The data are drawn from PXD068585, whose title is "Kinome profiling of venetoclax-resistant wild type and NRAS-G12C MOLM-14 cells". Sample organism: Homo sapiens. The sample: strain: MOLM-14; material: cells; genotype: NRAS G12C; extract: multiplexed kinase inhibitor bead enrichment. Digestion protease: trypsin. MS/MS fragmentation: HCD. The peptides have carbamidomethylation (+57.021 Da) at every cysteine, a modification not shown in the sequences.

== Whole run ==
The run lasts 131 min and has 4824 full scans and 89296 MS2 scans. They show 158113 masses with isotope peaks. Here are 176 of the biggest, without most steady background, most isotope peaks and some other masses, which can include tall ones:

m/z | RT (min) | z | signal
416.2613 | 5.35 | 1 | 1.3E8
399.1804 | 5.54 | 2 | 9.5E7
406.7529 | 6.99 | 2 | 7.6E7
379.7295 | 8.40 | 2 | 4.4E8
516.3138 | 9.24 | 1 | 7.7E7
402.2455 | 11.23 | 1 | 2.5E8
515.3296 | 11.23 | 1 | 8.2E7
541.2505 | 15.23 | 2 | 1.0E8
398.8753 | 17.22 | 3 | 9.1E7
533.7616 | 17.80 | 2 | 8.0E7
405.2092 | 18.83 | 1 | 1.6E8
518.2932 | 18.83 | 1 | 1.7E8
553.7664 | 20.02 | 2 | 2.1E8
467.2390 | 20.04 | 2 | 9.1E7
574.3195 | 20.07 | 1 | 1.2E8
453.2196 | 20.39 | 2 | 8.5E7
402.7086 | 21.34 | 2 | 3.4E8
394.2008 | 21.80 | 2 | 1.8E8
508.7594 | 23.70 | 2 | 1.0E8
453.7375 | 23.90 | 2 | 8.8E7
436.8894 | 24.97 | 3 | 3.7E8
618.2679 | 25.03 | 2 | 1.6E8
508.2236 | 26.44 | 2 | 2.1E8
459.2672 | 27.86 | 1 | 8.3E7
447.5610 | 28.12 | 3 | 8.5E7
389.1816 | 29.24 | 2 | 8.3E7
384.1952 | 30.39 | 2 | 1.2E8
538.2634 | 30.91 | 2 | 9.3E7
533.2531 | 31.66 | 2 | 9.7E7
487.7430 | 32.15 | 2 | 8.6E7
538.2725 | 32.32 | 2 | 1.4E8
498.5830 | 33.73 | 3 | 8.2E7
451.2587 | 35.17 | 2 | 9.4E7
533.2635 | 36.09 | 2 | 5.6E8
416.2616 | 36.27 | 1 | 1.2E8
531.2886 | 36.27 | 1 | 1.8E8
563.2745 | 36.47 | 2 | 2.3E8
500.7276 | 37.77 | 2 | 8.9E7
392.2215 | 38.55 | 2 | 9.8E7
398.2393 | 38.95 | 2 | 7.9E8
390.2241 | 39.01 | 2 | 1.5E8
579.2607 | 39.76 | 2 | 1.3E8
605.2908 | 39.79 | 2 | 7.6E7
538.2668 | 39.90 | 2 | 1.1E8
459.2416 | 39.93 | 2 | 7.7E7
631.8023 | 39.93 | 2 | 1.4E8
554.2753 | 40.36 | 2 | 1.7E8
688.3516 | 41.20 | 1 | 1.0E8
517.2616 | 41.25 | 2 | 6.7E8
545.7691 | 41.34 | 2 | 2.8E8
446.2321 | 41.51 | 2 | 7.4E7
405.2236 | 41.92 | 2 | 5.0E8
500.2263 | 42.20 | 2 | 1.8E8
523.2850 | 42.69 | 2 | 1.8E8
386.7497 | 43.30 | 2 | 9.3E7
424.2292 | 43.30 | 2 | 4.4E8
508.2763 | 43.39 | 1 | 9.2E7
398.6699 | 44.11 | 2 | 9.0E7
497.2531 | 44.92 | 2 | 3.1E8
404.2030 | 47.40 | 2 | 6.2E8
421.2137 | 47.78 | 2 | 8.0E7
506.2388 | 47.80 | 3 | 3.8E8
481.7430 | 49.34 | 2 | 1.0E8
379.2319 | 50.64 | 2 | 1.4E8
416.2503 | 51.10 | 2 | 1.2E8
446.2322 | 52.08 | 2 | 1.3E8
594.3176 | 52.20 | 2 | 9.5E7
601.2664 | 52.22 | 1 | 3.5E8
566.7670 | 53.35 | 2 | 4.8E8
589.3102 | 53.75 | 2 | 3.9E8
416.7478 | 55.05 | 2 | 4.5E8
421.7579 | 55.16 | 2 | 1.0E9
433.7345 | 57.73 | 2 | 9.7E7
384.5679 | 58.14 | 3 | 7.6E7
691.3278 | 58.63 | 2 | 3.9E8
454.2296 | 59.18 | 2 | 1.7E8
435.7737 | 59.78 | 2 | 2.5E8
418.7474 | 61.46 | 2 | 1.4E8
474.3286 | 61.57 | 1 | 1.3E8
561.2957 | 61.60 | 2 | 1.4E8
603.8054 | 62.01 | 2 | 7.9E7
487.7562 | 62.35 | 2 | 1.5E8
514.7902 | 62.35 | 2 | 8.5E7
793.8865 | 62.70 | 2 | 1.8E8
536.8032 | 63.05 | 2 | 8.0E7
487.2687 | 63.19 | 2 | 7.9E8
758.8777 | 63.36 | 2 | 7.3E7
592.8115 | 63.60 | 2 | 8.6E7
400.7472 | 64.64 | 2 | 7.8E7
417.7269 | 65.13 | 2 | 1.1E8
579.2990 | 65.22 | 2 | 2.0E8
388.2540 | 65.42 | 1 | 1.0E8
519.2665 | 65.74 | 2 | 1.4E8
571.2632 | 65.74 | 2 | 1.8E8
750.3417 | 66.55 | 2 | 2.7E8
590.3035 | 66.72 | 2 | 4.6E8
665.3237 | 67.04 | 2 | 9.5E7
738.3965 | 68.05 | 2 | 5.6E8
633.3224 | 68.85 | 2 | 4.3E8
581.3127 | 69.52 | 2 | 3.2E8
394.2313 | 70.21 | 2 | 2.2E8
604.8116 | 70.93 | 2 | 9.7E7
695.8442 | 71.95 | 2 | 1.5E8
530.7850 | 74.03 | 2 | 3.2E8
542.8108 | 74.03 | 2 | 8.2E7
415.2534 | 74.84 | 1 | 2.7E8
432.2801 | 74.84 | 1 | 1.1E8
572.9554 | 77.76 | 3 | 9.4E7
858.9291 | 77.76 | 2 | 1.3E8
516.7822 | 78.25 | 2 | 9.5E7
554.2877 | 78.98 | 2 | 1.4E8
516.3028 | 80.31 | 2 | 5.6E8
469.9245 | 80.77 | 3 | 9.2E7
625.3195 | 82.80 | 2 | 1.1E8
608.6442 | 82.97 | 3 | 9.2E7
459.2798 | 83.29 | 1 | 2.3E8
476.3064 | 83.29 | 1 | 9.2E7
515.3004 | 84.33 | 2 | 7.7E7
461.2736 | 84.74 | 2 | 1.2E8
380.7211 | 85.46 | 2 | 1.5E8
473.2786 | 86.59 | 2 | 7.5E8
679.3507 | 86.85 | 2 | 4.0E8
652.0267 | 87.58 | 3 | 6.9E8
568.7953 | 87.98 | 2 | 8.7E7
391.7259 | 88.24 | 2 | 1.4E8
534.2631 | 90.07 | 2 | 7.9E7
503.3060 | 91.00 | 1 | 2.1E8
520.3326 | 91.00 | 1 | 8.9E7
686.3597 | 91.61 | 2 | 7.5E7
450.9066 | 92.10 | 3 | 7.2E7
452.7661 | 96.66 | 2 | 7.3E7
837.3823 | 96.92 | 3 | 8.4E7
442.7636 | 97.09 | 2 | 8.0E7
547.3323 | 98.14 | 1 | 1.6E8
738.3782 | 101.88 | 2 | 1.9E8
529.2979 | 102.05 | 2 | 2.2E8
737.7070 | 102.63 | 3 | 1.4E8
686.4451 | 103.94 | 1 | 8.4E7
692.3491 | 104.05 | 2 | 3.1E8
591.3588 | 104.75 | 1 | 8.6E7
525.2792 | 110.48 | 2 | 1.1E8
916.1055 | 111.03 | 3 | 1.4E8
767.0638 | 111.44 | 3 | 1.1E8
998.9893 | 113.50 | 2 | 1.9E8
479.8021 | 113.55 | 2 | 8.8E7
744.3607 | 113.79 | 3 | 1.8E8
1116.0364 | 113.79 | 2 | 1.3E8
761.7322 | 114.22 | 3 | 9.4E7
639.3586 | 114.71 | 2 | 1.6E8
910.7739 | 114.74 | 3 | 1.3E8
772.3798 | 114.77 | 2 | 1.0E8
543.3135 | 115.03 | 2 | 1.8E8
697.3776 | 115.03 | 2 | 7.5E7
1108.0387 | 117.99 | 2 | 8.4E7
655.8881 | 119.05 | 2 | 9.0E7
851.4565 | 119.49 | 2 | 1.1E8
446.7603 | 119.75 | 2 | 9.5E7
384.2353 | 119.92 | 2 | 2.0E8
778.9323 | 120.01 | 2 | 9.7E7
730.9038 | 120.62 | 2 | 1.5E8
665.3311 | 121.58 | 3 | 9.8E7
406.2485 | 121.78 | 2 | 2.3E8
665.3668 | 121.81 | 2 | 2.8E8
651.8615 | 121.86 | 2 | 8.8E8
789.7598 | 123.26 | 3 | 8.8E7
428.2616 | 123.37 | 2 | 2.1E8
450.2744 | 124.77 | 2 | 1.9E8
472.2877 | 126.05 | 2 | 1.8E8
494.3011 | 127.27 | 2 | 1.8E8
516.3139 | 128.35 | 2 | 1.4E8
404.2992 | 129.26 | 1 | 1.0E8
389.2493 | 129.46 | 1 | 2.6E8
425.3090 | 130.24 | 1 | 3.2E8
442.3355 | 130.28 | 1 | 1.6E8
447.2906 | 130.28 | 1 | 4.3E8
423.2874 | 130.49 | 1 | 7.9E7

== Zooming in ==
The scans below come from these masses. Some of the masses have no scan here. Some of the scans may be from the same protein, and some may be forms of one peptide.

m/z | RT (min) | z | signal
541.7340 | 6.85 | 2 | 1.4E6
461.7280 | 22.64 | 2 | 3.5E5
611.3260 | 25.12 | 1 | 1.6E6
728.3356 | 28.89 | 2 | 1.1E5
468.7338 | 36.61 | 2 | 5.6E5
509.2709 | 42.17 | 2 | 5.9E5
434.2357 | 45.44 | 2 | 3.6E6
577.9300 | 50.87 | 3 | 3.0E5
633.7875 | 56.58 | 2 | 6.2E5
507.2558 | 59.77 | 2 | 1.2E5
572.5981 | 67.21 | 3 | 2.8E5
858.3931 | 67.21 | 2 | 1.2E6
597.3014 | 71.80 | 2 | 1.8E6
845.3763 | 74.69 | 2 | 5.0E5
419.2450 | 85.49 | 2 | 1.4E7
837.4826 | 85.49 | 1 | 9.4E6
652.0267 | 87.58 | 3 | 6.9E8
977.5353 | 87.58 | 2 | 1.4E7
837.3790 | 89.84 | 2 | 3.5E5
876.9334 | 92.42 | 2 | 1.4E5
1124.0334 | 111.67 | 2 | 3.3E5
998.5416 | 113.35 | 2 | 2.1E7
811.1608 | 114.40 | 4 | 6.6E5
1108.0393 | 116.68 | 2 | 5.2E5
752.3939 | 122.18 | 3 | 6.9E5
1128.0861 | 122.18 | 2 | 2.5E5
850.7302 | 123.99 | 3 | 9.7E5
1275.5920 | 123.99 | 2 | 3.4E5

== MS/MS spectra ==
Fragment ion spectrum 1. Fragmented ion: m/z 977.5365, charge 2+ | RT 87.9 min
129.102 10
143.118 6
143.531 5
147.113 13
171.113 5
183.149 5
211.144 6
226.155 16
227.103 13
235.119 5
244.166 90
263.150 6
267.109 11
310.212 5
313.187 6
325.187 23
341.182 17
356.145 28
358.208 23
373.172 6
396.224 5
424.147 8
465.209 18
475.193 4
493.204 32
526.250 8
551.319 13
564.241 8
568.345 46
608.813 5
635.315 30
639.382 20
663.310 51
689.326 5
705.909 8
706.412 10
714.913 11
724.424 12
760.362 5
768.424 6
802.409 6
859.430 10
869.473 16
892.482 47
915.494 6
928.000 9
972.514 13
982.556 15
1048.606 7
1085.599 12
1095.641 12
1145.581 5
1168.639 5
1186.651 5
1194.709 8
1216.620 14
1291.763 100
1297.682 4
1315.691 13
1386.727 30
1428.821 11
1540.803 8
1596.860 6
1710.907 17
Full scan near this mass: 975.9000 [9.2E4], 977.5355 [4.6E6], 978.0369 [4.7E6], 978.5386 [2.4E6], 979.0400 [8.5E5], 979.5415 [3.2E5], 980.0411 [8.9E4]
Interpretation: VAPEEHPVLLTEAPLNPK [99%]
Peak identities: y1 at 147.113; y2 at 244.166; y3 at 358.208; y5 at 568.345; y6 at 639.382; y7 at 768.424; y8 at 869.473; y9 at 982.556; y10 at 1095.641; y11 at 1194.709; y12 at 1291.763; y13 at 1428.821; y13^2+ at 714.913; y16^2+ at 892.482; y17^2+ at 928.000; b2 at 171.113; b5 at 526.250; b6 at 663.310; b7 at 760.362; b8 at 859.430; b9 at 972.514; b10 at 1085.599; b11 at 1186.651; b12 at 1315.691; b13 at 1386.727; b15 at 1596.860; b16 at 1710.907; y1-H2O at 129.102; y2-H2O at 226.155; y3-NH3 at 341.182; y5-NH3 at 551.319; y13-H2O^2+ at 705.909; b11-H2O at 1168.639; b12-H2O at 1297.682; a2 at 143.118; a6 at 635.315; internal PL-CO at 183.149; internal PL at 211.144; internal PE at 227.103; internal HP at 235.119; internal EH at 267.109; internal PVL at 310.212; internal PLN at 325.187; internal PEE at 356.145; internal APLN at 396.224; internal PEEH at 493.204; internal PEEHPV at 689.326; y13-H2O^2+ isotope at 706.412

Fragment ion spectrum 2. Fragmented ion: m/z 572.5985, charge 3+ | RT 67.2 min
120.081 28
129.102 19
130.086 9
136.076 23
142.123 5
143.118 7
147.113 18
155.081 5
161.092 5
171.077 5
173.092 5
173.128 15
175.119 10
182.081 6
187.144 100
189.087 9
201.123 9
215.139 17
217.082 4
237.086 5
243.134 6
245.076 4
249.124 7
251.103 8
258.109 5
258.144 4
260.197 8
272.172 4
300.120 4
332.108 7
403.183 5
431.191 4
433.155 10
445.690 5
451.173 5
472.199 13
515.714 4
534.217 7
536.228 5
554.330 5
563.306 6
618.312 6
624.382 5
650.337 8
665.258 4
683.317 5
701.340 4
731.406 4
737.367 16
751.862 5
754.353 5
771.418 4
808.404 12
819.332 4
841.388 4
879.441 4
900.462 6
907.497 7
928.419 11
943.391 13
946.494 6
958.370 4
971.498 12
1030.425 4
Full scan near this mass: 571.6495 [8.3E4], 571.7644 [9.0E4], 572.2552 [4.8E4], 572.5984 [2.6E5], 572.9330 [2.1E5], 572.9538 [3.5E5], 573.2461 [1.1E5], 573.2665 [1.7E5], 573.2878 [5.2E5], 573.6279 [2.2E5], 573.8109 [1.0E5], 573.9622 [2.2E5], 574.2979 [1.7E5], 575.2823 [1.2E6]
Interpretation: FEQEMATAASSSSLEK [99%]
Peak identities: y1 at 147.113; y5 at 563.306; y6 at 650.337; y7 at 737.367; y8 at 808.404; y9 at 879.441; b4 at 534.217; b5 at 665.258; y1-H2O at 129.102; y1-NH3 at 130.086; y2-H2O at 258.144; b7-H2O at 819.332; a2 at 249.124; imm. F at 120.081

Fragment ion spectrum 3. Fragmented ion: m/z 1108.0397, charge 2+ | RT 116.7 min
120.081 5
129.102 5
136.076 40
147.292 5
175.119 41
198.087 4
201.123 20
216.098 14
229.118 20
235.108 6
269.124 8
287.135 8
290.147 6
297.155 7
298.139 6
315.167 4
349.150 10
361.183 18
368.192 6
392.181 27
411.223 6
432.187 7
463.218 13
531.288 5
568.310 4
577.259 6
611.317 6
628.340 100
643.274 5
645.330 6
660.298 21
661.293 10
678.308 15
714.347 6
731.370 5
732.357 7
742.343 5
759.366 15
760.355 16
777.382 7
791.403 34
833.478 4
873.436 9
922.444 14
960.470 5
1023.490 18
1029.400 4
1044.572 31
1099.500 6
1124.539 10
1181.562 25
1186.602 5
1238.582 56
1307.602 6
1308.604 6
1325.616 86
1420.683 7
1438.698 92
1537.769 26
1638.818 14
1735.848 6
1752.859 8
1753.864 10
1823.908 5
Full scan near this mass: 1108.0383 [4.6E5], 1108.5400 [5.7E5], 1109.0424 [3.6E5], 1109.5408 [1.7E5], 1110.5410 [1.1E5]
Interpretation: DLYANTVLSGGTTMYPGIADR [99%]
Peak identities: y1 at 175.119; y2 at 290.147; y3 at 361.183; y5 at 531.288; y6 at 628.340; y7 at 791.403; y8 at 922.444; y9 at 1023.490; y10 at 1124.539; y11 at 1181.562; y12 at 1238.582; y13 at 1325.616; y14 at 1438.698; y15 at 1537.769; y16 at 1638.818; y17 at 1752.859; y18 at 1823.908; b2 at 229.118; b3 at 392.181; b4 at 463.218; b5 at 577.259; b6 at 678.308; b7 at 777.382; y6-NH3 at 611.317; y13-H2O at 1307.602; y14-H2O at 1420.683; b6-H2O at 660.298; b7-H2O at 759.366; b7-NH3 at 760.355; b8-NH3 at 873.436; b9-NH3 at 960.470; a2 at 201.123; internal NT-H2O at 198.087; internal NT at 216.098; internal YA at 235.108; internal ANT-H2O at 269.124; internal ANT at 287.135; internal NTV-H2O at 297.155; internal NTV at 315.167; internal YAN at 349.150; imm. Y at 136.076; y13-H2O isotope at 1308.604; y17 isotope at 1753.864

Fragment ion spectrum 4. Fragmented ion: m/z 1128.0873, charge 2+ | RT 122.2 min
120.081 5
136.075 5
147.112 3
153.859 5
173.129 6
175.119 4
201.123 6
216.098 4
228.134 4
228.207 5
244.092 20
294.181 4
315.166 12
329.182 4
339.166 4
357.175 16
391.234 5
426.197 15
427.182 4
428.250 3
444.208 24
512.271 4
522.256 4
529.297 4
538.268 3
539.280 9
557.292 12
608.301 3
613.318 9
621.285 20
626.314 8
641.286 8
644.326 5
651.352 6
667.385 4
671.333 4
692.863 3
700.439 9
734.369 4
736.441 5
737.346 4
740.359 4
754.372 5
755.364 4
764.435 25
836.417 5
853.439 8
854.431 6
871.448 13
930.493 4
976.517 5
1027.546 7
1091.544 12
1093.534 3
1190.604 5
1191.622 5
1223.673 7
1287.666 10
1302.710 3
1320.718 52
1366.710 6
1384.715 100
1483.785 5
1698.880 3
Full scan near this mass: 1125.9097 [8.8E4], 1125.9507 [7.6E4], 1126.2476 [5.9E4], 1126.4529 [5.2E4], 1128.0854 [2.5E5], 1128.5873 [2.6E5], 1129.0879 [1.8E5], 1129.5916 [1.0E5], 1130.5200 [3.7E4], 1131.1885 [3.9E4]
Interpretation: SINELSQVPPPVM[+15.9949]LLPDDFK [98%]
Peak identities: y1 at 147.112; y2 at 294.181; y5 at 621.285; y6 at 734.369; y10 at 1190.604; y11 at 1287.666; y12 at 1384.715; y12^2+ at 692.863; y13 at 1483.785; y15 at 1698.880; b2 at 201.123; b3 at 315.166; b4 at 444.208; b5 at 557.292; b6 at 644.326; b8 at 871.448; y8-CH4SO at 930.493; y12-CH4SO at 1320.718; y12-H2O at 1366.710; b4-H2O at 426.197; b4-NH3 at 427.182; b5-H2O at 539.280; b6-H2O at 626.314; b7-H2O at 754.372; b7-NH3 at 755.364; b8-H2O at 853.439; b8-NH3 at 854.431; a2 at 173.129; a5 at 529.297; internal SQ at 216.098; internal IN at 228.134; internal NE at 244.092; internal LSQ at 329.182; internal INE-H2O at 339.166; internal INE at 357.175; internal VPPP at 391.234; internal LSQV at 428.250; internal PPPVM[+15.9949] at 538.268; internal PPPVM[+15.9949]L at 651.352; internal PPVM[+15.9949]LL at 667.385; imm. F at 120.081

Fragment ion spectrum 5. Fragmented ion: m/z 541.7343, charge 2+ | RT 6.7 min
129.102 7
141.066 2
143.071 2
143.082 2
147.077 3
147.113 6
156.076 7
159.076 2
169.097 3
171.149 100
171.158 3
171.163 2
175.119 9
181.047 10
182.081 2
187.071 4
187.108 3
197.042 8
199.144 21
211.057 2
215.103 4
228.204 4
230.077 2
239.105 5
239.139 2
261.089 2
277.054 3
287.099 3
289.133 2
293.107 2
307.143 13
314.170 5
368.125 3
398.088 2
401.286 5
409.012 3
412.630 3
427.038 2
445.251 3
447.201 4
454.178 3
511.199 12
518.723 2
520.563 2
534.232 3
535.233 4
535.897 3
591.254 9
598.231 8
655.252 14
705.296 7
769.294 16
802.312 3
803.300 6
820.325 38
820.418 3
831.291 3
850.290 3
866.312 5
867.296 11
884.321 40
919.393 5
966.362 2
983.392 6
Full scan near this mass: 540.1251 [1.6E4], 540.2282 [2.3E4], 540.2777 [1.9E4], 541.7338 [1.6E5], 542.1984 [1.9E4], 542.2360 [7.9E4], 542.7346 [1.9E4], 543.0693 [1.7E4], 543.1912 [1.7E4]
Interpretation: VVDNGSGM[+15.9949]CK [99%]
Peak identities: y1 at 147.113; y2 at 307.143; y3 at 454.178; y4 at 511.199; y5 at 598.231; y6 at 655.252; y7 at 769.294; y8 at 884.321; y9 at 983.392; b2 at 199.144; b3 at 314.170; y1-H2O at 129.102; y2-H2O at 289.133; y4-CH4SO at 447.201; y5-CH4SO at 534.232; y6-CH4SO at 591.254; y7-CH4SO at 705.296; y8-CH4SO at 820.325; y8-H2O at 866.312; y8-NH3 at 867.296; y9-CH4SO at 919.393; y9-NH3 at 966.362; a2 at 171.149; internal VD-CO at 187.108; internal VD at 215.103; internal DN at 230.077; internal DNG at 287.099

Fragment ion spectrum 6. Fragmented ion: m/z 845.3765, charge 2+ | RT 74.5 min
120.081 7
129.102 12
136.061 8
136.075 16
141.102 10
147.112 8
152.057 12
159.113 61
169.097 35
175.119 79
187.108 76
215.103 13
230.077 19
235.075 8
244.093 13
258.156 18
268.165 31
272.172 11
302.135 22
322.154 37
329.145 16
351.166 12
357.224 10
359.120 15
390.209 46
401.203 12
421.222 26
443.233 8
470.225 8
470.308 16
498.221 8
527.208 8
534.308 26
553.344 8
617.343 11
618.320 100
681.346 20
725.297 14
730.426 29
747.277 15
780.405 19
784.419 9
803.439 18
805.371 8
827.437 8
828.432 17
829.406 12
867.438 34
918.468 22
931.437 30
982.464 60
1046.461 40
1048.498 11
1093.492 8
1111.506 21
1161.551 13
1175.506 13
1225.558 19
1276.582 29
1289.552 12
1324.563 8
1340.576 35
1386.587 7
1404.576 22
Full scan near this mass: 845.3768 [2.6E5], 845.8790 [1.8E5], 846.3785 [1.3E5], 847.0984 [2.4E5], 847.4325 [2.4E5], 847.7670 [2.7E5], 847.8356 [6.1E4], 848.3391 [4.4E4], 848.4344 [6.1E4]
Interpretation: VSVDNEDSYM[+15.9949]LVM[+15.9949]R [99%]
Peak identities: y1 at 175.119; y2 at 322.154; y3 at 421.222; y4 at 534.308; y5 at 681.346; y7 at 931.437; y8 at 1046.461; y9 at 1175.506; y10 at 1289.552; y11 at 1404.576; b2 at 187.108; b4 at 401.203; y2-CH4SO at 258.156; y3-CH4SO at 357.224; y4-CH4SO at 470.308; y5-CH4SO at 617.343; y6-CH4SO at 780.405; y7-CH4SO at 867.438; y8-CH4SO at 982.464; y9-CH4SO at 1111.506; y10-CH4SO at 1225.558; y11-CH4SO at 1340.576; b2-H2O at 169.097; b3-H2O at 268.165; b5-NH3 at 498.221; a2 at 159.113; internal VD at 215.103; internal DN at 230.077; internal NE at 244.093; internal SVD at 302.135; internal VDN at 329.145; internal DNE at 359.120; imm. Y at 136.075

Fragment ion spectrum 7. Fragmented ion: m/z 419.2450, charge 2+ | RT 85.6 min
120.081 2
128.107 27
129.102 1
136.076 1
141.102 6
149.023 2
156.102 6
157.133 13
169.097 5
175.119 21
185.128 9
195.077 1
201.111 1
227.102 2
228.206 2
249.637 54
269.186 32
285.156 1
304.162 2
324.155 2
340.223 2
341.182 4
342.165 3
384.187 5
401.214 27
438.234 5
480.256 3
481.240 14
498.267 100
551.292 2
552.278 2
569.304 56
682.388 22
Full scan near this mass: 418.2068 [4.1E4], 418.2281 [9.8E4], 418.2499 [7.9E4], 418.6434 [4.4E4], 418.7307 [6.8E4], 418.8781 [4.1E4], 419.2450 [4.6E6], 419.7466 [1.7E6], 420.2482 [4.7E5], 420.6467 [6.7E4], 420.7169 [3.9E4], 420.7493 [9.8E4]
Interpretation: [+42.0106]-IIAPPER [90%]
Peak identities: y1 at 175.119; y2 at 304.162; y3 at 401.214; y4 at 498.267; y4^2+ at 249.637; y5 at 569.304; y5^2+ at 285.156; y6 at 682.388; b1 at 156.102; b2 at 269.186; b3 at 340.223; y3-NH3 at 384.187; y4-H2O at 480.256; y4-NH3 at 481.240; y5-H2O at 551.292; y5-NH3 at 552.278; a1 at 128.107; internal AP-CO at 141.102; internal IA-CO at 157.133; internal AP at 169.097; internal IA at 185.128; internal PE at 227.102; internal PPE at 324.155

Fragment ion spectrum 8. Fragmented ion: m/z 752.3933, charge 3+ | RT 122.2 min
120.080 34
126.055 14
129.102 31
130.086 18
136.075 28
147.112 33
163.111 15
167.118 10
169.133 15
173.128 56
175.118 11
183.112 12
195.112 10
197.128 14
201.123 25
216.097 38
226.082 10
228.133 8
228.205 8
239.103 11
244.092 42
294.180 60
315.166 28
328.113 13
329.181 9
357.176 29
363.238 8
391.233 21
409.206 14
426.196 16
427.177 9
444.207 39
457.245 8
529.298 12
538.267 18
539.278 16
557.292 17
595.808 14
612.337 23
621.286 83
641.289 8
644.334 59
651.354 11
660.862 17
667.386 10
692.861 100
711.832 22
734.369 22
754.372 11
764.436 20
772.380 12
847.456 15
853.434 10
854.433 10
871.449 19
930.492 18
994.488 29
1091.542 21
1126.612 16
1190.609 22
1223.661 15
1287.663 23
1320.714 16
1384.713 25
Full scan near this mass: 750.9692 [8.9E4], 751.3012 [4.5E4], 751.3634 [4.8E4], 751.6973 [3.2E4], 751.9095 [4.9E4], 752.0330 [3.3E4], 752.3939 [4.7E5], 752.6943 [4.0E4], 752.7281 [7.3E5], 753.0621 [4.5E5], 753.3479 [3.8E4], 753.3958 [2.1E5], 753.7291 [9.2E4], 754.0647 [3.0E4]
The same neutral mass as scan 4, at another charge and at about the same time. The peaks in common include scan 4's y1, y2, y5, y6, y10, y11, y12 and y12^2+.
Interpretation: SINELSQVPPPVM[+15.9949]LLPDDFK [99%]
Peak identities: y1 at 147.112; y2 at 294.180; y3 at 409.206; y5 at 621.286; y6 at 734.369; y7 at 847.456; y8 at 994.488; y10 at 1190.609; y10^2+ at 595.808; y11 at 1287.663; y12 at 1384.713; y12^2+ at 692.861; b2 at 201.123; b3 at 315.166; b4 at 444.207; b5 at 557.292; b7 at 772.380; b8 at 871.449; y1-H2O at 129.102; y1-NH3 at 130.086; y8-CH4SO at 930.492; y10-CH4SO at 1126.612; y11-CH4SO at 1223.661; y12-CH4SO at 1320.714; y12-CH4SO^2+ at 660.862; b2-H2O at 183.112; b4-H2O at 426.196; b4-NH3 at 427.177; b5-H2O at 539.278; b7-H2O at 754.372; b8-H2O at 853.434; a2 at 173.128; a5 at 529.298; internal PP-CO at 167.118; internal VP-CO at 169.133; internal PP at 195.112; internal VP at 197.128; internal SQ at 216.097; internal NE-H2O at 226.082; internal IN at 228.133; internal NE at 244.092; internal PDD at 328.113; internal LSQ at 329.181; internal INE at 357.176; internal VPPP at 391.233; internal PVM[+15.9949]L at 457.245; internal PPPVM[+15.9949] at 538.267; internal PPPVM[+15.9949]L at 651.354; internal PPVM[+15.9949]LL at 667.386; imm. F at 120.080; b8-H2O isotope at 854.433

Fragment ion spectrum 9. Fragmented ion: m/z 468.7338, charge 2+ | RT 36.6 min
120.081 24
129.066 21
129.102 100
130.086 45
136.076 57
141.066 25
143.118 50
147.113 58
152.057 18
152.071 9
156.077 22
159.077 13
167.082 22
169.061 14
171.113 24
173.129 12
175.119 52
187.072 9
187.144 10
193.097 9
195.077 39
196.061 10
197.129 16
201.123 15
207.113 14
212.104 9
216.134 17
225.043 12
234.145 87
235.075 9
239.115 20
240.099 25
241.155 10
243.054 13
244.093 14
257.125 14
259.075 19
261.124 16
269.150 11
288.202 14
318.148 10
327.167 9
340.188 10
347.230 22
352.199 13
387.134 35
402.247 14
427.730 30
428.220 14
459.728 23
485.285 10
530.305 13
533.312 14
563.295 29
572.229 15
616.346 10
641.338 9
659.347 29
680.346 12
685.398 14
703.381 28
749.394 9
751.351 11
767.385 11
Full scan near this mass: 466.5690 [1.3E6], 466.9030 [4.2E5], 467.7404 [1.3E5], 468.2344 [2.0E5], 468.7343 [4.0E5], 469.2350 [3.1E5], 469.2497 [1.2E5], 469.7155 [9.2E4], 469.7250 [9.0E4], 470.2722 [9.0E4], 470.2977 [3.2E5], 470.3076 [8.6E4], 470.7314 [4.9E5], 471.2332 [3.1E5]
Interpretation: QQM[+15.9949]WISK [99%]
Peak identities: y1 at 147.113; y2 at 234.145; y3 at 347.230; y4 at 533.312; y5 at 680.346; b2 at 257.125; y1-H2O at 129.102; y1-NH3 at 130.086; y2-H2O at 216.134; y5-CH4SO at 616.346; b2-H2O at 239.115; b2-NH3 at 240.099; b3-NH3 at 387.134; b4-H2O at 572.229; parent-H2O^2+ at 459.728

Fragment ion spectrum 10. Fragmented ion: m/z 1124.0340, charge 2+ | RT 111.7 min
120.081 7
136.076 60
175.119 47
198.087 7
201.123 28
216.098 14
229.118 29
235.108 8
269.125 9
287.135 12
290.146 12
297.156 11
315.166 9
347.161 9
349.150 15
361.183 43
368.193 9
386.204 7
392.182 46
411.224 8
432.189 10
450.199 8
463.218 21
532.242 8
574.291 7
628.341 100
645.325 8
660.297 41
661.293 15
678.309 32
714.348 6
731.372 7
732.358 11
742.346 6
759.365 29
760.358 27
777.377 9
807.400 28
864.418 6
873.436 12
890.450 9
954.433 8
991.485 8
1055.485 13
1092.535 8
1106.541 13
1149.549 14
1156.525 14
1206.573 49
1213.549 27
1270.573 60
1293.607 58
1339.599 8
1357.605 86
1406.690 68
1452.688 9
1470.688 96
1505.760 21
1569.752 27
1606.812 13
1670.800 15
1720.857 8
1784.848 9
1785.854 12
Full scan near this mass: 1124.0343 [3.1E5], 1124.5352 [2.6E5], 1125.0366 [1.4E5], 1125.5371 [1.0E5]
Interpretation: none found

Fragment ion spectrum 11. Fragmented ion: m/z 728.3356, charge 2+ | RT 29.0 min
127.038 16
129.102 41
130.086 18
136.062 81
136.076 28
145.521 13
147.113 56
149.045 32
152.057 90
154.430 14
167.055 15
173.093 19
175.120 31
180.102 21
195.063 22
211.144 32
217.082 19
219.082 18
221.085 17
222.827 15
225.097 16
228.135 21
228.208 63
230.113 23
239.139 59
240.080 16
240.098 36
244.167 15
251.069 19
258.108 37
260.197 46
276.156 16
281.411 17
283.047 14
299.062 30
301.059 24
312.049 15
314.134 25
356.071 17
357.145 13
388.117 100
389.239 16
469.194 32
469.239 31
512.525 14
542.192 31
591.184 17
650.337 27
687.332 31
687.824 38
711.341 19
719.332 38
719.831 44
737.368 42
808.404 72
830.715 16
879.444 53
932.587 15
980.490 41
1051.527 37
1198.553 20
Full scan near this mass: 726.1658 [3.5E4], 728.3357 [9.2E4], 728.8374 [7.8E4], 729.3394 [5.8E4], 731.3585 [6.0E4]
Relative to scan 2, this peptide measures about 260.12 Da lighter. Recurring here: that scan's y1, y6, y7, y8 and y9.
Interpretation: QEM[+15.9949]ATAASSSSLEK [99%]
Peak identities: y1 at 147.113; y2 at 276.156; y3 at 389.239; y6 at 650.337; y7 at 737.368; y8 at 808.404; y9 at 879.444; y10 at 980.490; y11 at 1051.527; y12 at 1198.553; b2 at 258.108; y1-H2O at 129.102; y1-NH3 at 130.086; b2-H2O at 240.098; b3-NH3 at 388.117; a2 at 230.113; parent-H2O^2+ at 719.332; parent-NH3^2+ at 719.831

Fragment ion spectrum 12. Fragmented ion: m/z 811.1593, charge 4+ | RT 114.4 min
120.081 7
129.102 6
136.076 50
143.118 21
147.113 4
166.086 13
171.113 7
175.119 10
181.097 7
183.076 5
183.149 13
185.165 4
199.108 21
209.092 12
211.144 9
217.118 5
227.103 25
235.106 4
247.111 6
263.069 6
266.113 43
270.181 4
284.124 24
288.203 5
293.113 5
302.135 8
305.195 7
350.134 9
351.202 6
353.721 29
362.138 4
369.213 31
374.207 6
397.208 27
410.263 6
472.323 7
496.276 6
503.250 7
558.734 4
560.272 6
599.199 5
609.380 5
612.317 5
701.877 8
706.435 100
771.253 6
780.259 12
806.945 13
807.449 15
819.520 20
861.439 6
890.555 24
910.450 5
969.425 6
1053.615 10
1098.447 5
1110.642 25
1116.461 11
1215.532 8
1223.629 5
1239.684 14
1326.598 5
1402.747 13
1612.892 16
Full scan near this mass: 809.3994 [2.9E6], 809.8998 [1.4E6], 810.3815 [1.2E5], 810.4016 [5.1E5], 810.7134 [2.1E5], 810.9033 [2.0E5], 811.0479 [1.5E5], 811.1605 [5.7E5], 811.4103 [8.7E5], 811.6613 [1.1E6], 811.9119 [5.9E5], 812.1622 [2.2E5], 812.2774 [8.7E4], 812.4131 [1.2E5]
Interpretation: [+42.0106]-TTGIVM[+15.9949]DSGDGVTHTVPIYEGYALPHAILR [35%]
Peak identities: y1 at 175.119; y2 at 288.203; y4 at 472.323; y5 at 609.380; y5^2+ at 305.195; y6 at 706.435; y6^2+ at 353.721; y7 at 819.520; y7^2+ at 410.263; y8 at 890.555; y9 at 1053.615; y10 at 1110.642; y11 at 1239.684; y12 at 1402.747; y12^2+ at 701.877; y14 at 1612.892; y14^2+ at 806.945; b3 at 302.135; b2-H2O at 227.103; b3-H2O at 284.124; b4-H2O at 397.208; b5-H2O at 496.276; a2 at 217.118; internal GI-CO at 143.118; internal GI at 171.113; internal PI-CO at 183.149; internal PI at 211.144; internal YA at 235.106; internal VM[+15.9949] at 247.111; internal M[+15.9949]D at 263.069; internal GIV at 270.181; internal YE at 293.113; internal YEG at 350.134; internal VM[+15.9949]D at 362.138; internal PIY at 374.207; internal PIYE at 503.250; internal PIYEG at 560.272; imm. Y at 136.076; y14^2+ isotope at 807.449

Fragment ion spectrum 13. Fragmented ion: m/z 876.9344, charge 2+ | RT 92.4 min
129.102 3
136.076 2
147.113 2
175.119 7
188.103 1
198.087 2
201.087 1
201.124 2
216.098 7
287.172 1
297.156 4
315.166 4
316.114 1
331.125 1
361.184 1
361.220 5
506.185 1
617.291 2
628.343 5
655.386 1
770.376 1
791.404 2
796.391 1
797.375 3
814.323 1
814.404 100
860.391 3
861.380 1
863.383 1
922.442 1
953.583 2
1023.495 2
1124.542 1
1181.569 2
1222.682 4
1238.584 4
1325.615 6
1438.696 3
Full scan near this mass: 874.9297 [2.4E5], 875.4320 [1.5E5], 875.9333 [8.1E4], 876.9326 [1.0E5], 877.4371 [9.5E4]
Relative to scan 3, this peptide measures about 462.21 Da lighter. Shared peaks include scan 3's y7, y8, y9, y10, y11, y12, y13 and y14. Moved by the same mass: that scan's b6 to 216.098 (b2 here), b7 to 315.166 (b3 here).
Interpretation: NTVLSGGTTMYPGIADR [99%]
Peak identities: y1 at 175.119; y3 at 361.184; y6 at 628.343; y7 at 791.404; y8 at 922.442; y9 at 1023.495; y10 at 1124.542; y11 at 1181.569; y12 at 1238.584; y13 at 1325.615; y14 at 1438.696; b2 at 216.098; b3 at 315.166; b2-H2O at 198.087; b3-H2O at 297.156; a2 at 188.103; a3 at 287.172; internal TV at 201.124; imm. Y at 136.076

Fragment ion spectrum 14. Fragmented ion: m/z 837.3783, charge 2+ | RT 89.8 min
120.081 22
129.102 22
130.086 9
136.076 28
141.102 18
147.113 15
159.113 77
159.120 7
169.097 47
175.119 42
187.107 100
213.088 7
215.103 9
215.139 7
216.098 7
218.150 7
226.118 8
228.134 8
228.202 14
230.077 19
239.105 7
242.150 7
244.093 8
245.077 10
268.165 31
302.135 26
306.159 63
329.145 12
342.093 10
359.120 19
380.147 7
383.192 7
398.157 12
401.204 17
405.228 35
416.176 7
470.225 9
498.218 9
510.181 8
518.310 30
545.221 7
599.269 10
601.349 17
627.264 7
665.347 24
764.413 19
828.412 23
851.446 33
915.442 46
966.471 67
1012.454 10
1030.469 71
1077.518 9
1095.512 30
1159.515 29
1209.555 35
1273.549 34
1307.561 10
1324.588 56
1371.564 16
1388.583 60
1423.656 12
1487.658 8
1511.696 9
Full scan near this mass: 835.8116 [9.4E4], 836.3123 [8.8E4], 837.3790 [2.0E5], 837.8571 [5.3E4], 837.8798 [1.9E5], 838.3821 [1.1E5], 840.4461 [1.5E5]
Relative to scan 6, this peptide measures about 16.00 Da lighter. The peaks in common include scan 6's b2, b4 and y1. Moved by the same mass: that scan's y2 to 306.159, y3 to 405.228, y4 to 518.310, y5 to 665.347, y7 to 915.442.
Interpretation: VSVDNEDSYM[+15.9949]LVMR [99%]
Peak identities: y1 at 175.119; y2 at 306.159; y3 at 405.228; y4 at 518.310; y5 at 665.347; y6 at 828.412; y7 at 915.442; y8 at 1030.469; y9 at 1159.515; y10 at 1273.549; y11 at 1388.583; y12 at 1487.658; b2 at 187.107; b4 at 401.204; y5-CH4SO at 601.349; y6-CH4SO at 764.413; y7-CH4SO at 851.446; y8-CH4SO at 966.471; y8-H2O at 1012.454; y9-CH4SO at 1095.512; y10-CH4SO at 1209.555; y11-CH4SO at 1324.588; y11-NH3 at 1371.564; y12-CH4SO at 1423.656; b2-H2O at 169.097; b3-H2O at 268.165; b4-H2O at 383.192; b5-NH3 at 498.218; b6-NH3 at 627.264; a2 at 159.113; internal VD at 215.103; internal NE-CO at 216.098; internal DN at 230.077; internal NE at 244.093; internal ED at 245.077; internal SVD at 302.135; internal VDN at 329.145; internal DNE at 359.120; internal SVDN at 416.176; imm. Y at 136.076

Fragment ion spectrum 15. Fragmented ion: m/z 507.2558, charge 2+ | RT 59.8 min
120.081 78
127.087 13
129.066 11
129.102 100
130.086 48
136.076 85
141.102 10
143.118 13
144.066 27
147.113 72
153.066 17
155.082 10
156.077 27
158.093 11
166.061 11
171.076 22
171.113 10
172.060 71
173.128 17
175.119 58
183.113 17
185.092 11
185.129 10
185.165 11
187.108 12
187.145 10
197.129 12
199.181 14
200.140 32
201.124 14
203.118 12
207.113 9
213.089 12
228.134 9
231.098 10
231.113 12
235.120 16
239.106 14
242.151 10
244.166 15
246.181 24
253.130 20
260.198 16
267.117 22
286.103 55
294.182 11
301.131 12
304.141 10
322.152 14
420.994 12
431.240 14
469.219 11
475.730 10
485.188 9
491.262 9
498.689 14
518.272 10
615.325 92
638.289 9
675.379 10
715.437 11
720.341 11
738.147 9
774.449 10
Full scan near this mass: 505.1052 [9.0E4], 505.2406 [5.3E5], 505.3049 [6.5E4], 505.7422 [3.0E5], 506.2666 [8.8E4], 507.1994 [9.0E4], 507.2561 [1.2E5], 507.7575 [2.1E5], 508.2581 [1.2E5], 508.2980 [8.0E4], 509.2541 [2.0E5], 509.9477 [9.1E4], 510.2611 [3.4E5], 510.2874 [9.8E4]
Interpretation: [+42.0106]-ENLPSHFK [90%]
Peak identities: y1 at 147.113; y2 at 294.182; y3 at 431.240; y4 at 518.272; y5 at 615.325; b1 at 172.060; b2 at 286.103; y1-H2O at 129.102; y1-NH3 at 130.086; a1 at 144.066; internal PSH-H2O at 304.141; internal PSH at 322.152; internal PSHF at 469.219; imm. F at 120.081

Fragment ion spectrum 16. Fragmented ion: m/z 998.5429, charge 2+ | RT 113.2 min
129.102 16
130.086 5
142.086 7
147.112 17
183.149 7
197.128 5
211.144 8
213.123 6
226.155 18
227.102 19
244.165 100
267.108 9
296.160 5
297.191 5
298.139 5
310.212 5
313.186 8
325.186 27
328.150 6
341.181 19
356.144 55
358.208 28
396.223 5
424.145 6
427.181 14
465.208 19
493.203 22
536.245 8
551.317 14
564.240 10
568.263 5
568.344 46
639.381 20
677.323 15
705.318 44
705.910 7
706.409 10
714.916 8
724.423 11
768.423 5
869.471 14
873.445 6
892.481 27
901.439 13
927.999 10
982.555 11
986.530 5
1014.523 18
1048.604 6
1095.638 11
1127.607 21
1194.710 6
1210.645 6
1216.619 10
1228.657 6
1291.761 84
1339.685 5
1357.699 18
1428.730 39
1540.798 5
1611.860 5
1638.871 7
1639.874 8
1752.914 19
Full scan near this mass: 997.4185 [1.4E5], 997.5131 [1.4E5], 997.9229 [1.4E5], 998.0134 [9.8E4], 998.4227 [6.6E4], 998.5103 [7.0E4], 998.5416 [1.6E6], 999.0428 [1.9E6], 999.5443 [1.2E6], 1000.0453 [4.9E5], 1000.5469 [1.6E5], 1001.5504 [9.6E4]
Against scan 1, the neutral mass is about 42.01 Da heavier. The peaks in common include scan 1's y8, y9, y10, y11, y12, y13^2+, y16^2+ and y17^2+. Shifted by that mass: scan 1's b2 to 213.123, b5 to 568.263, b6 to 705.318, b8 to 901.439, b9 to 1014.523.
Interpretation: [+42.0106]-VAPEEHPVLLTEAPLNPK [80%]
Peak identities: y1 at 147.112; y2 at 244.165; y3 at 358.208; y5 at 568.344; y6 at 639.381; y7 at 768.423; y8 at 869.471; y9 at 982.555; y10 at 1095.638; y11 at 1194.710; y12 at 1291.761; y13^2+ at 714.916; y16^2+ at 892.481; y17^2+ at 927.999; b1 at 142.086; b2 at 213.123; b5 at 568.263; b6 at 705.318; b8 at 901.439; b9 at 1014.523; b10 at 1127.607; b11 at 1228.657; b12 at 1357.699; b13 at 1428.730; b15 at 1638.871; b16 at 1752.914; y1-H2O at 129.102; y1-NH3 at 130.086; y2-H2O at 226.155; y3-NH3 at 341.181; y5-NH3 at 551.317; y13-H2O^2+ at 705.910; b11-H2O at 1210.645; b12-H2O at 1339.685; a6 at 677.323; a8 at 873.445; a9 at 986.530; internal PL-CO at 183.149; internal PV at 197.128; internal PL at 211.144; internal PE at 227.102; internal EH at 267.108; internal APE at 298.139; internal PVL at 310.212; internal PLN at 325.186; internal PEE at 356.144; internal APLN at 396.223; internal APEE at 427.181; internal PEEH at 493.203; y13-H2O^2+ isotope at 706.409; b15 isotope at 1639.874

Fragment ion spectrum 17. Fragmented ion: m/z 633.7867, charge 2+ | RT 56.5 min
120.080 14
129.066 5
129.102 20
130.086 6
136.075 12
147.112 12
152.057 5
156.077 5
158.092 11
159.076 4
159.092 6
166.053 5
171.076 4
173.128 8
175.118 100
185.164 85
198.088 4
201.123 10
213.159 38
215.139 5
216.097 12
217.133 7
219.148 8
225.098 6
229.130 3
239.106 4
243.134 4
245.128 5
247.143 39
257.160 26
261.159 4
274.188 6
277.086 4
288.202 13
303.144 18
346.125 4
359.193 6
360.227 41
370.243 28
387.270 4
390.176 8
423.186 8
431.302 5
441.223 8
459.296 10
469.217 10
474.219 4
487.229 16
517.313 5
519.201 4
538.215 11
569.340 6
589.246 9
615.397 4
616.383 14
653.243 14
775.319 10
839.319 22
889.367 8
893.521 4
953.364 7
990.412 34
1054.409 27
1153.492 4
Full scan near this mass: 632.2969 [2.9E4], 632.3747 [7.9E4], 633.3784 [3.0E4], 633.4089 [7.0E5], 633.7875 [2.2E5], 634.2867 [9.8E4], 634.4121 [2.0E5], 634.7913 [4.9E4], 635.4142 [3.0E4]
Interpretation: IVTNWDDM[+15.9949]EK [99%]
Peak identities: y1 at 147.112; y3 at 423.186; y4 at 538.215; y5 at 653.243; y6 at 839.319; y7 at 953.364; y8 at 1054.409; b2 at 213.159; y1-H2O at 129.102; y1-NH3 at 130.086; y3-CH4SO at 359.193; y4-CH4SO at 474.219; y5-CH4SO at 589.246; y6-CH4SO at 775.319; y7-CH4SO at 889.367; y8-CH4SO at 990.412; y8-NH3^2+ at 519.201; a2 at 185.164; imm. W at 159.092

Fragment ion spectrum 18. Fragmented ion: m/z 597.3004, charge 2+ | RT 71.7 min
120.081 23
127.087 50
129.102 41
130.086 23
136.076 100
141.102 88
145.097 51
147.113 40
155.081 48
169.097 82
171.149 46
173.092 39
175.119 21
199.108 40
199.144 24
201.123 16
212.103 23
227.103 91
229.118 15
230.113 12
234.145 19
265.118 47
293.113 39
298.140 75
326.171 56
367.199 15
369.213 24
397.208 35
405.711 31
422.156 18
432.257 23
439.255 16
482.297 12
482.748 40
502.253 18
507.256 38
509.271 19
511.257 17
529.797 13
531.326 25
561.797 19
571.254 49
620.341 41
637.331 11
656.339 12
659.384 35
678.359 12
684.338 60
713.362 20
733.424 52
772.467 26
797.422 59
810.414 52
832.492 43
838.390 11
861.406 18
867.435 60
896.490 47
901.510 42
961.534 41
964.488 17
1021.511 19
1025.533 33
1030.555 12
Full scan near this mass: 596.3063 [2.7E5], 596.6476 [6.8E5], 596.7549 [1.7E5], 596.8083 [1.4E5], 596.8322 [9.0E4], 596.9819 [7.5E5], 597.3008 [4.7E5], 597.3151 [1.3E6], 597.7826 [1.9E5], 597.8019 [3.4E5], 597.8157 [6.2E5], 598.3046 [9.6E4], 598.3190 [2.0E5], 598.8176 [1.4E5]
Interpretation: TAGPGPGFGFASK [99%]
Peak identities: y1 at 147.113; y2 at 234.145; y5 at 509.271; y6 at 656.339; y7 at 713.362; y8 at 810.414; y8^2+ at 405.711; y9 at 867.435; y10 at 964.488; y10^2+ at 482.748; y11 at 1021.511; y11^2+ at 511.257; b2 at 173.092; b3 at 230.113; y1-H2O at 129.102; y1-NH3 at 130.086; y11-H2O^2+ at 502.253; b2-H2O at 155.081; b3-H2O at 212.103; a2 at 145.097; imm. F at 120.081

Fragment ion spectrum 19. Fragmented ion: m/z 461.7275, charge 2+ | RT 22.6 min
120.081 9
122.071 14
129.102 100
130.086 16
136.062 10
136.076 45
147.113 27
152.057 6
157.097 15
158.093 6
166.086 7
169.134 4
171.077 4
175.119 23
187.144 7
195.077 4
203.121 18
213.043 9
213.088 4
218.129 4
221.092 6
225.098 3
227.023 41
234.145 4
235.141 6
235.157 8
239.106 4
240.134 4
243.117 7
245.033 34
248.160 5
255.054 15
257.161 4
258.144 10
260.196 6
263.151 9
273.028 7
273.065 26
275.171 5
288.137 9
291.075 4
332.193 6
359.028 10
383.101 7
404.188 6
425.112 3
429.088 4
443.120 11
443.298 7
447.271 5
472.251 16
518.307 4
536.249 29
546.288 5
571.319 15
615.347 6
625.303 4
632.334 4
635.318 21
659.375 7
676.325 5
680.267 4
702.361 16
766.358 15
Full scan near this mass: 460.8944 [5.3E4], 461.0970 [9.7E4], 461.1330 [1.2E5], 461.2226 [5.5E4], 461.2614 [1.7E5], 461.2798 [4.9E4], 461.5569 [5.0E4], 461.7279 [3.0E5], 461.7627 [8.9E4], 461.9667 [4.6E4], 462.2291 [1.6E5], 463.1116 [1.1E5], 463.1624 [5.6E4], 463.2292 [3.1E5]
Interpretation: GVMVGM[+15.9949]GQK [99%]
Peak identities: y1 at 147.113; y2 at 275.171; y3 at 332.193; y5 at 536.249; y6 at 635.318; y7 at 766.358; b2 at 157.097; b3 at 288.137; y1-NH3 at 130.086; y2-H2O at 257.161; y2-NH3 at 258.144; y5-CH4SO at 472.251; y6-CH4SO at 571.319; y7-CH4SO at 702.361; a2 at 129.102

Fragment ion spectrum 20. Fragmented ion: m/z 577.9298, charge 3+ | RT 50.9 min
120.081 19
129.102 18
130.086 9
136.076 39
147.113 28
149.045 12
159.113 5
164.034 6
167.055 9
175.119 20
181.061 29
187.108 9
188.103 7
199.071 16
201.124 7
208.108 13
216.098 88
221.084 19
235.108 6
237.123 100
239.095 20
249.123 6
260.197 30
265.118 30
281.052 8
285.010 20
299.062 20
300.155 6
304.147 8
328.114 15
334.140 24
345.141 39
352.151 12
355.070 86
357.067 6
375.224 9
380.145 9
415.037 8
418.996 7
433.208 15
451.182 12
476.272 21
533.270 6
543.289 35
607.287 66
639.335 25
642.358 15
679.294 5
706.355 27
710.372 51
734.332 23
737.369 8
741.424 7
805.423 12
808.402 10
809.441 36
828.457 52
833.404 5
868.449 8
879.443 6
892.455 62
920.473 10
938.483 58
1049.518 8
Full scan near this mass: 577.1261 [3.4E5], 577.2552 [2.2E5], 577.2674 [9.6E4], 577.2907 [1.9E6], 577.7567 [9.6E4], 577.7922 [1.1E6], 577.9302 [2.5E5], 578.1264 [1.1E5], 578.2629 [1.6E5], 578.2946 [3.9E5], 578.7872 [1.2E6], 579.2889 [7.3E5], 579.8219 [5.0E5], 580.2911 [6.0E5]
Relative to scan 2, the neutral mass is about 15.99 Da heavier. Recurring here: that scan's y1, y7, y8 and y9.
Interpretation: FEQEM[+15.9949]ATAASSSSLEK [80%]
Peak identities: y1 at 147.113; y4 at 476.272; y7 at 737.369; y8 at 808.402; y9 at 879.443; y1-H2O at 129.102; y1-NH3 at 130.086; a2 at 249.123; imm. F at 120.081

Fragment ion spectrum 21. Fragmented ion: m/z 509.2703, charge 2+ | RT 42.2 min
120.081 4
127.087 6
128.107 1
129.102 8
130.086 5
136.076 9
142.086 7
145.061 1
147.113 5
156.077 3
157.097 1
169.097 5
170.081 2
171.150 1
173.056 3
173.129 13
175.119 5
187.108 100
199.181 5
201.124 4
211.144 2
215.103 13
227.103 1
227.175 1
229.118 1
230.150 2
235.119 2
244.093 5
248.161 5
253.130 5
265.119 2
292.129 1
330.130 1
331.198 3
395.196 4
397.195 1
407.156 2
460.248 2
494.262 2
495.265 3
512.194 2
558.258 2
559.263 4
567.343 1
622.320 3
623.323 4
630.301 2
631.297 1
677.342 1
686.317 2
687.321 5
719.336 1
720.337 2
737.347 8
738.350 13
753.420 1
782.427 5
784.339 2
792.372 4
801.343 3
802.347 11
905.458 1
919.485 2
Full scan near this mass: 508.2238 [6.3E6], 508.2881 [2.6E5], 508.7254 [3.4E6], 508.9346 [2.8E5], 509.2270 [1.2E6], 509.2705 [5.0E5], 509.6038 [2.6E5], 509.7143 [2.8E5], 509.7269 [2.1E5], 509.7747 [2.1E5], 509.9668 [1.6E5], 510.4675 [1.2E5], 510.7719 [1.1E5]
Interpretation: no reliable match
Part of the spectrum fits: DVDGAYM[+15.9949]TK, charge 2, m/z 508.22; its peaks: y1 at 147.113; b2 at 215.103; y2 at 248.161; b3 at 330.130; y3 at 395.196; y4 at 558.258; y6 at 686.317; y7 at 801.343

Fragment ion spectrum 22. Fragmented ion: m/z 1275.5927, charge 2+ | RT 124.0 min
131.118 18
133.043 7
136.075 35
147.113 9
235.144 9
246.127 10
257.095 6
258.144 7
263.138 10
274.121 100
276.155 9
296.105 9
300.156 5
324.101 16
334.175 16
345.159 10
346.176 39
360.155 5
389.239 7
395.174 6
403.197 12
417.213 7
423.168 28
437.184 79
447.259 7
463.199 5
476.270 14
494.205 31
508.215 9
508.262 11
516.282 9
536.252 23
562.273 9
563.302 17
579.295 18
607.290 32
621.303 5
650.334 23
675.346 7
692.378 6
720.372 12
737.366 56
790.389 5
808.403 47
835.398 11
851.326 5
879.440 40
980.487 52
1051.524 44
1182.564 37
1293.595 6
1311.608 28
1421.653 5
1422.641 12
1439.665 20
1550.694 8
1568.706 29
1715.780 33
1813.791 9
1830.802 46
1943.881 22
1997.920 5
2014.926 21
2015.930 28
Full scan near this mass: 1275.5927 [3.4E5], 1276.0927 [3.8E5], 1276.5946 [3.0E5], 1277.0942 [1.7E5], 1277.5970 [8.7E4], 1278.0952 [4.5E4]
Against scan 2, this peptide measures about 834.40 Da heavier. The peaks in common include that scan's y1, y5, y6, y7, y8 and y9.
Interpretation: LCYVALDFEQEMATAASSSSLEK [99%]
Peak identities: y1 at 147.113; y2 at 276.155; y3 at 389.239; y4 at 476.270; y5 at 563.302; y6 at 650.334; y7 at 737.366; y8 at 808.403; y9 at 879.440; y10 at 980.487; y11 at 1051.524; y12 at 1182.564; y13 at 1311.608; y14 at 1439.665; y15 at 1568.706; y16 at 1715.780; y17 at 1830.802; y18 at 1943.881; y19 at 2014.926; b2 at 274.121; b3 at 437.184; b4 at 536.252; b5 at 607.290; b6 at 720.372; b7 at 835.398; y2-H2O at 258.144; y8-H2O at 790.389; y13-H2O at 1293.595; y14-H2O at 1421.653; y14-NH3 at 1422.641; y15-H2O at 1550.694; a2 at 246.127; a5 at 579.295; a6 at 692.378; internal YV-CO at 235.144; internal YV at 263.138; internal CY-CO at 296.105; internal ALD at 300.156; internal CY at 324.101; internal YVA at 334.175; internal CYV at 423.168; internal YVAL at 447.259; internal CYVA at 494.205; imm. C(cam) at 133.043; imm. Y at 136.075; y19 isotope at 2015.930

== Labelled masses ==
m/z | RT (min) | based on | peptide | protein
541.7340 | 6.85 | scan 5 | VVDNGSGM[+15.9949]CK | ACTB (or a close relative)
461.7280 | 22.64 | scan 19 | GVMVGM[+15.9949]GQK | ACTB (or a close relative)
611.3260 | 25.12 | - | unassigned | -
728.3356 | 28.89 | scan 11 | QEM[+15.9949]ATAASSSSLEK | ACTB (or a close relative)
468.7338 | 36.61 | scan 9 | QQM[+15.9949]WISK | ACTB (or a close relative)
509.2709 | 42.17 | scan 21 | unassigned | -
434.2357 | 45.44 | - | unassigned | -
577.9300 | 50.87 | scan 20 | FEQEM[+15.9949]ATAASSSSLEK (uncertain) | ACTB (or a close relative), if the peptide is right
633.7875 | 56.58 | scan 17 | IVTNWDDM[+15.9949]EK | ACTB (or a close relative)
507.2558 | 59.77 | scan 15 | [+42.0106]-ENLPSHFK | PIP4K2C
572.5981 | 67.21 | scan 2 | FEQEMATAASSSSLEK | ACTB (or a close relative)
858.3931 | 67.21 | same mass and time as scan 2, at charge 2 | FEQEMATAASSSSLEK | ACTB (or a close relative)
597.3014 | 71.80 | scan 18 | TAGPGPGFGFASK | PIP4K2C
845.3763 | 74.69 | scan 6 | VSVDNEDSYM[+15.9949]LVM[+15.9949]R | PIP4K2C
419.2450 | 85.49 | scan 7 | [+42.0106]-IIAPPER | ACTB (or a close relative)
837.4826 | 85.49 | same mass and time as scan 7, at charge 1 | [+42.0106]-IIAPPER | ACTB (or a close relative)
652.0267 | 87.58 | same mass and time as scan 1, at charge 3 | VAPEEHPVLLTEAPLNPK | ACTB (or a close relative)
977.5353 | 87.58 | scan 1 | VAPEEHPVLLTEAPLNPK | ACTB (or a close relative)
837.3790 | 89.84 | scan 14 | VSVDNEDSYM[+15.9949]LVMR | PIP4K2C
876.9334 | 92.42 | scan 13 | NTVLSGGTTMYPGIADR | ACTB (or a close relative)
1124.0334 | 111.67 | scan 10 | unassigned | -
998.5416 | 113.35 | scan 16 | [+42.0106]-VAPEEHPVLLTEAPLNPK (uncertain) | ACTB (or a close relative), if the peptide is right
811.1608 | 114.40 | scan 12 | [+42.0106]-TTGIVM[+15.9949]DSGDGVTHTVPIYEGYALPHAILR (only a guess) | ACTB (or a close relative), if the peptide is right
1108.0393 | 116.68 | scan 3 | DLYANTVLSGGTTMYPGIADR | ACTB (or a close relative)
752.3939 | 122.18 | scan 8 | SINELSQVPPPVM[+15.9949]LLPDDFK | PIP4K2C
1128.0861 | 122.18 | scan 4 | SINELSQVPPPVM[+15.9949]LLPDDFK | PIP4K2C
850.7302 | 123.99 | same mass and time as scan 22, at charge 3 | LCYVALDFEQEMATAASSSSLEK | ACTB (or a close relative)
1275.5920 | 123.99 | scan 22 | LCYVALDFEQEMATAASSSSLEK | ACTB (or a close relative)

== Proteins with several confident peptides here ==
- Scans 1, 2, 3, 5, 7, 9, 11, 13, 17, 19 and 22: 11 peptides of Actin, cytoplasmic 1 (ACTB, P60709). These scans cover residues 9-18, 42-50, 75-84, 96-113, 216-238, 292-312, 329-335 and 353-359 of its 375 residues. Each could also come from a close relative. Scans 12, 16 and 20 may belong here too.
- Scans 4, 6, 8, 14, 15 and 18: 4 peptides of Phosphatidylinositol 5-phosphate 4-kinase type-2 gamma (PIP4K2C, Q8TBX8). These scans cover residues 15-27, 58-77, 92-99 and 191-204 of its 421 residues.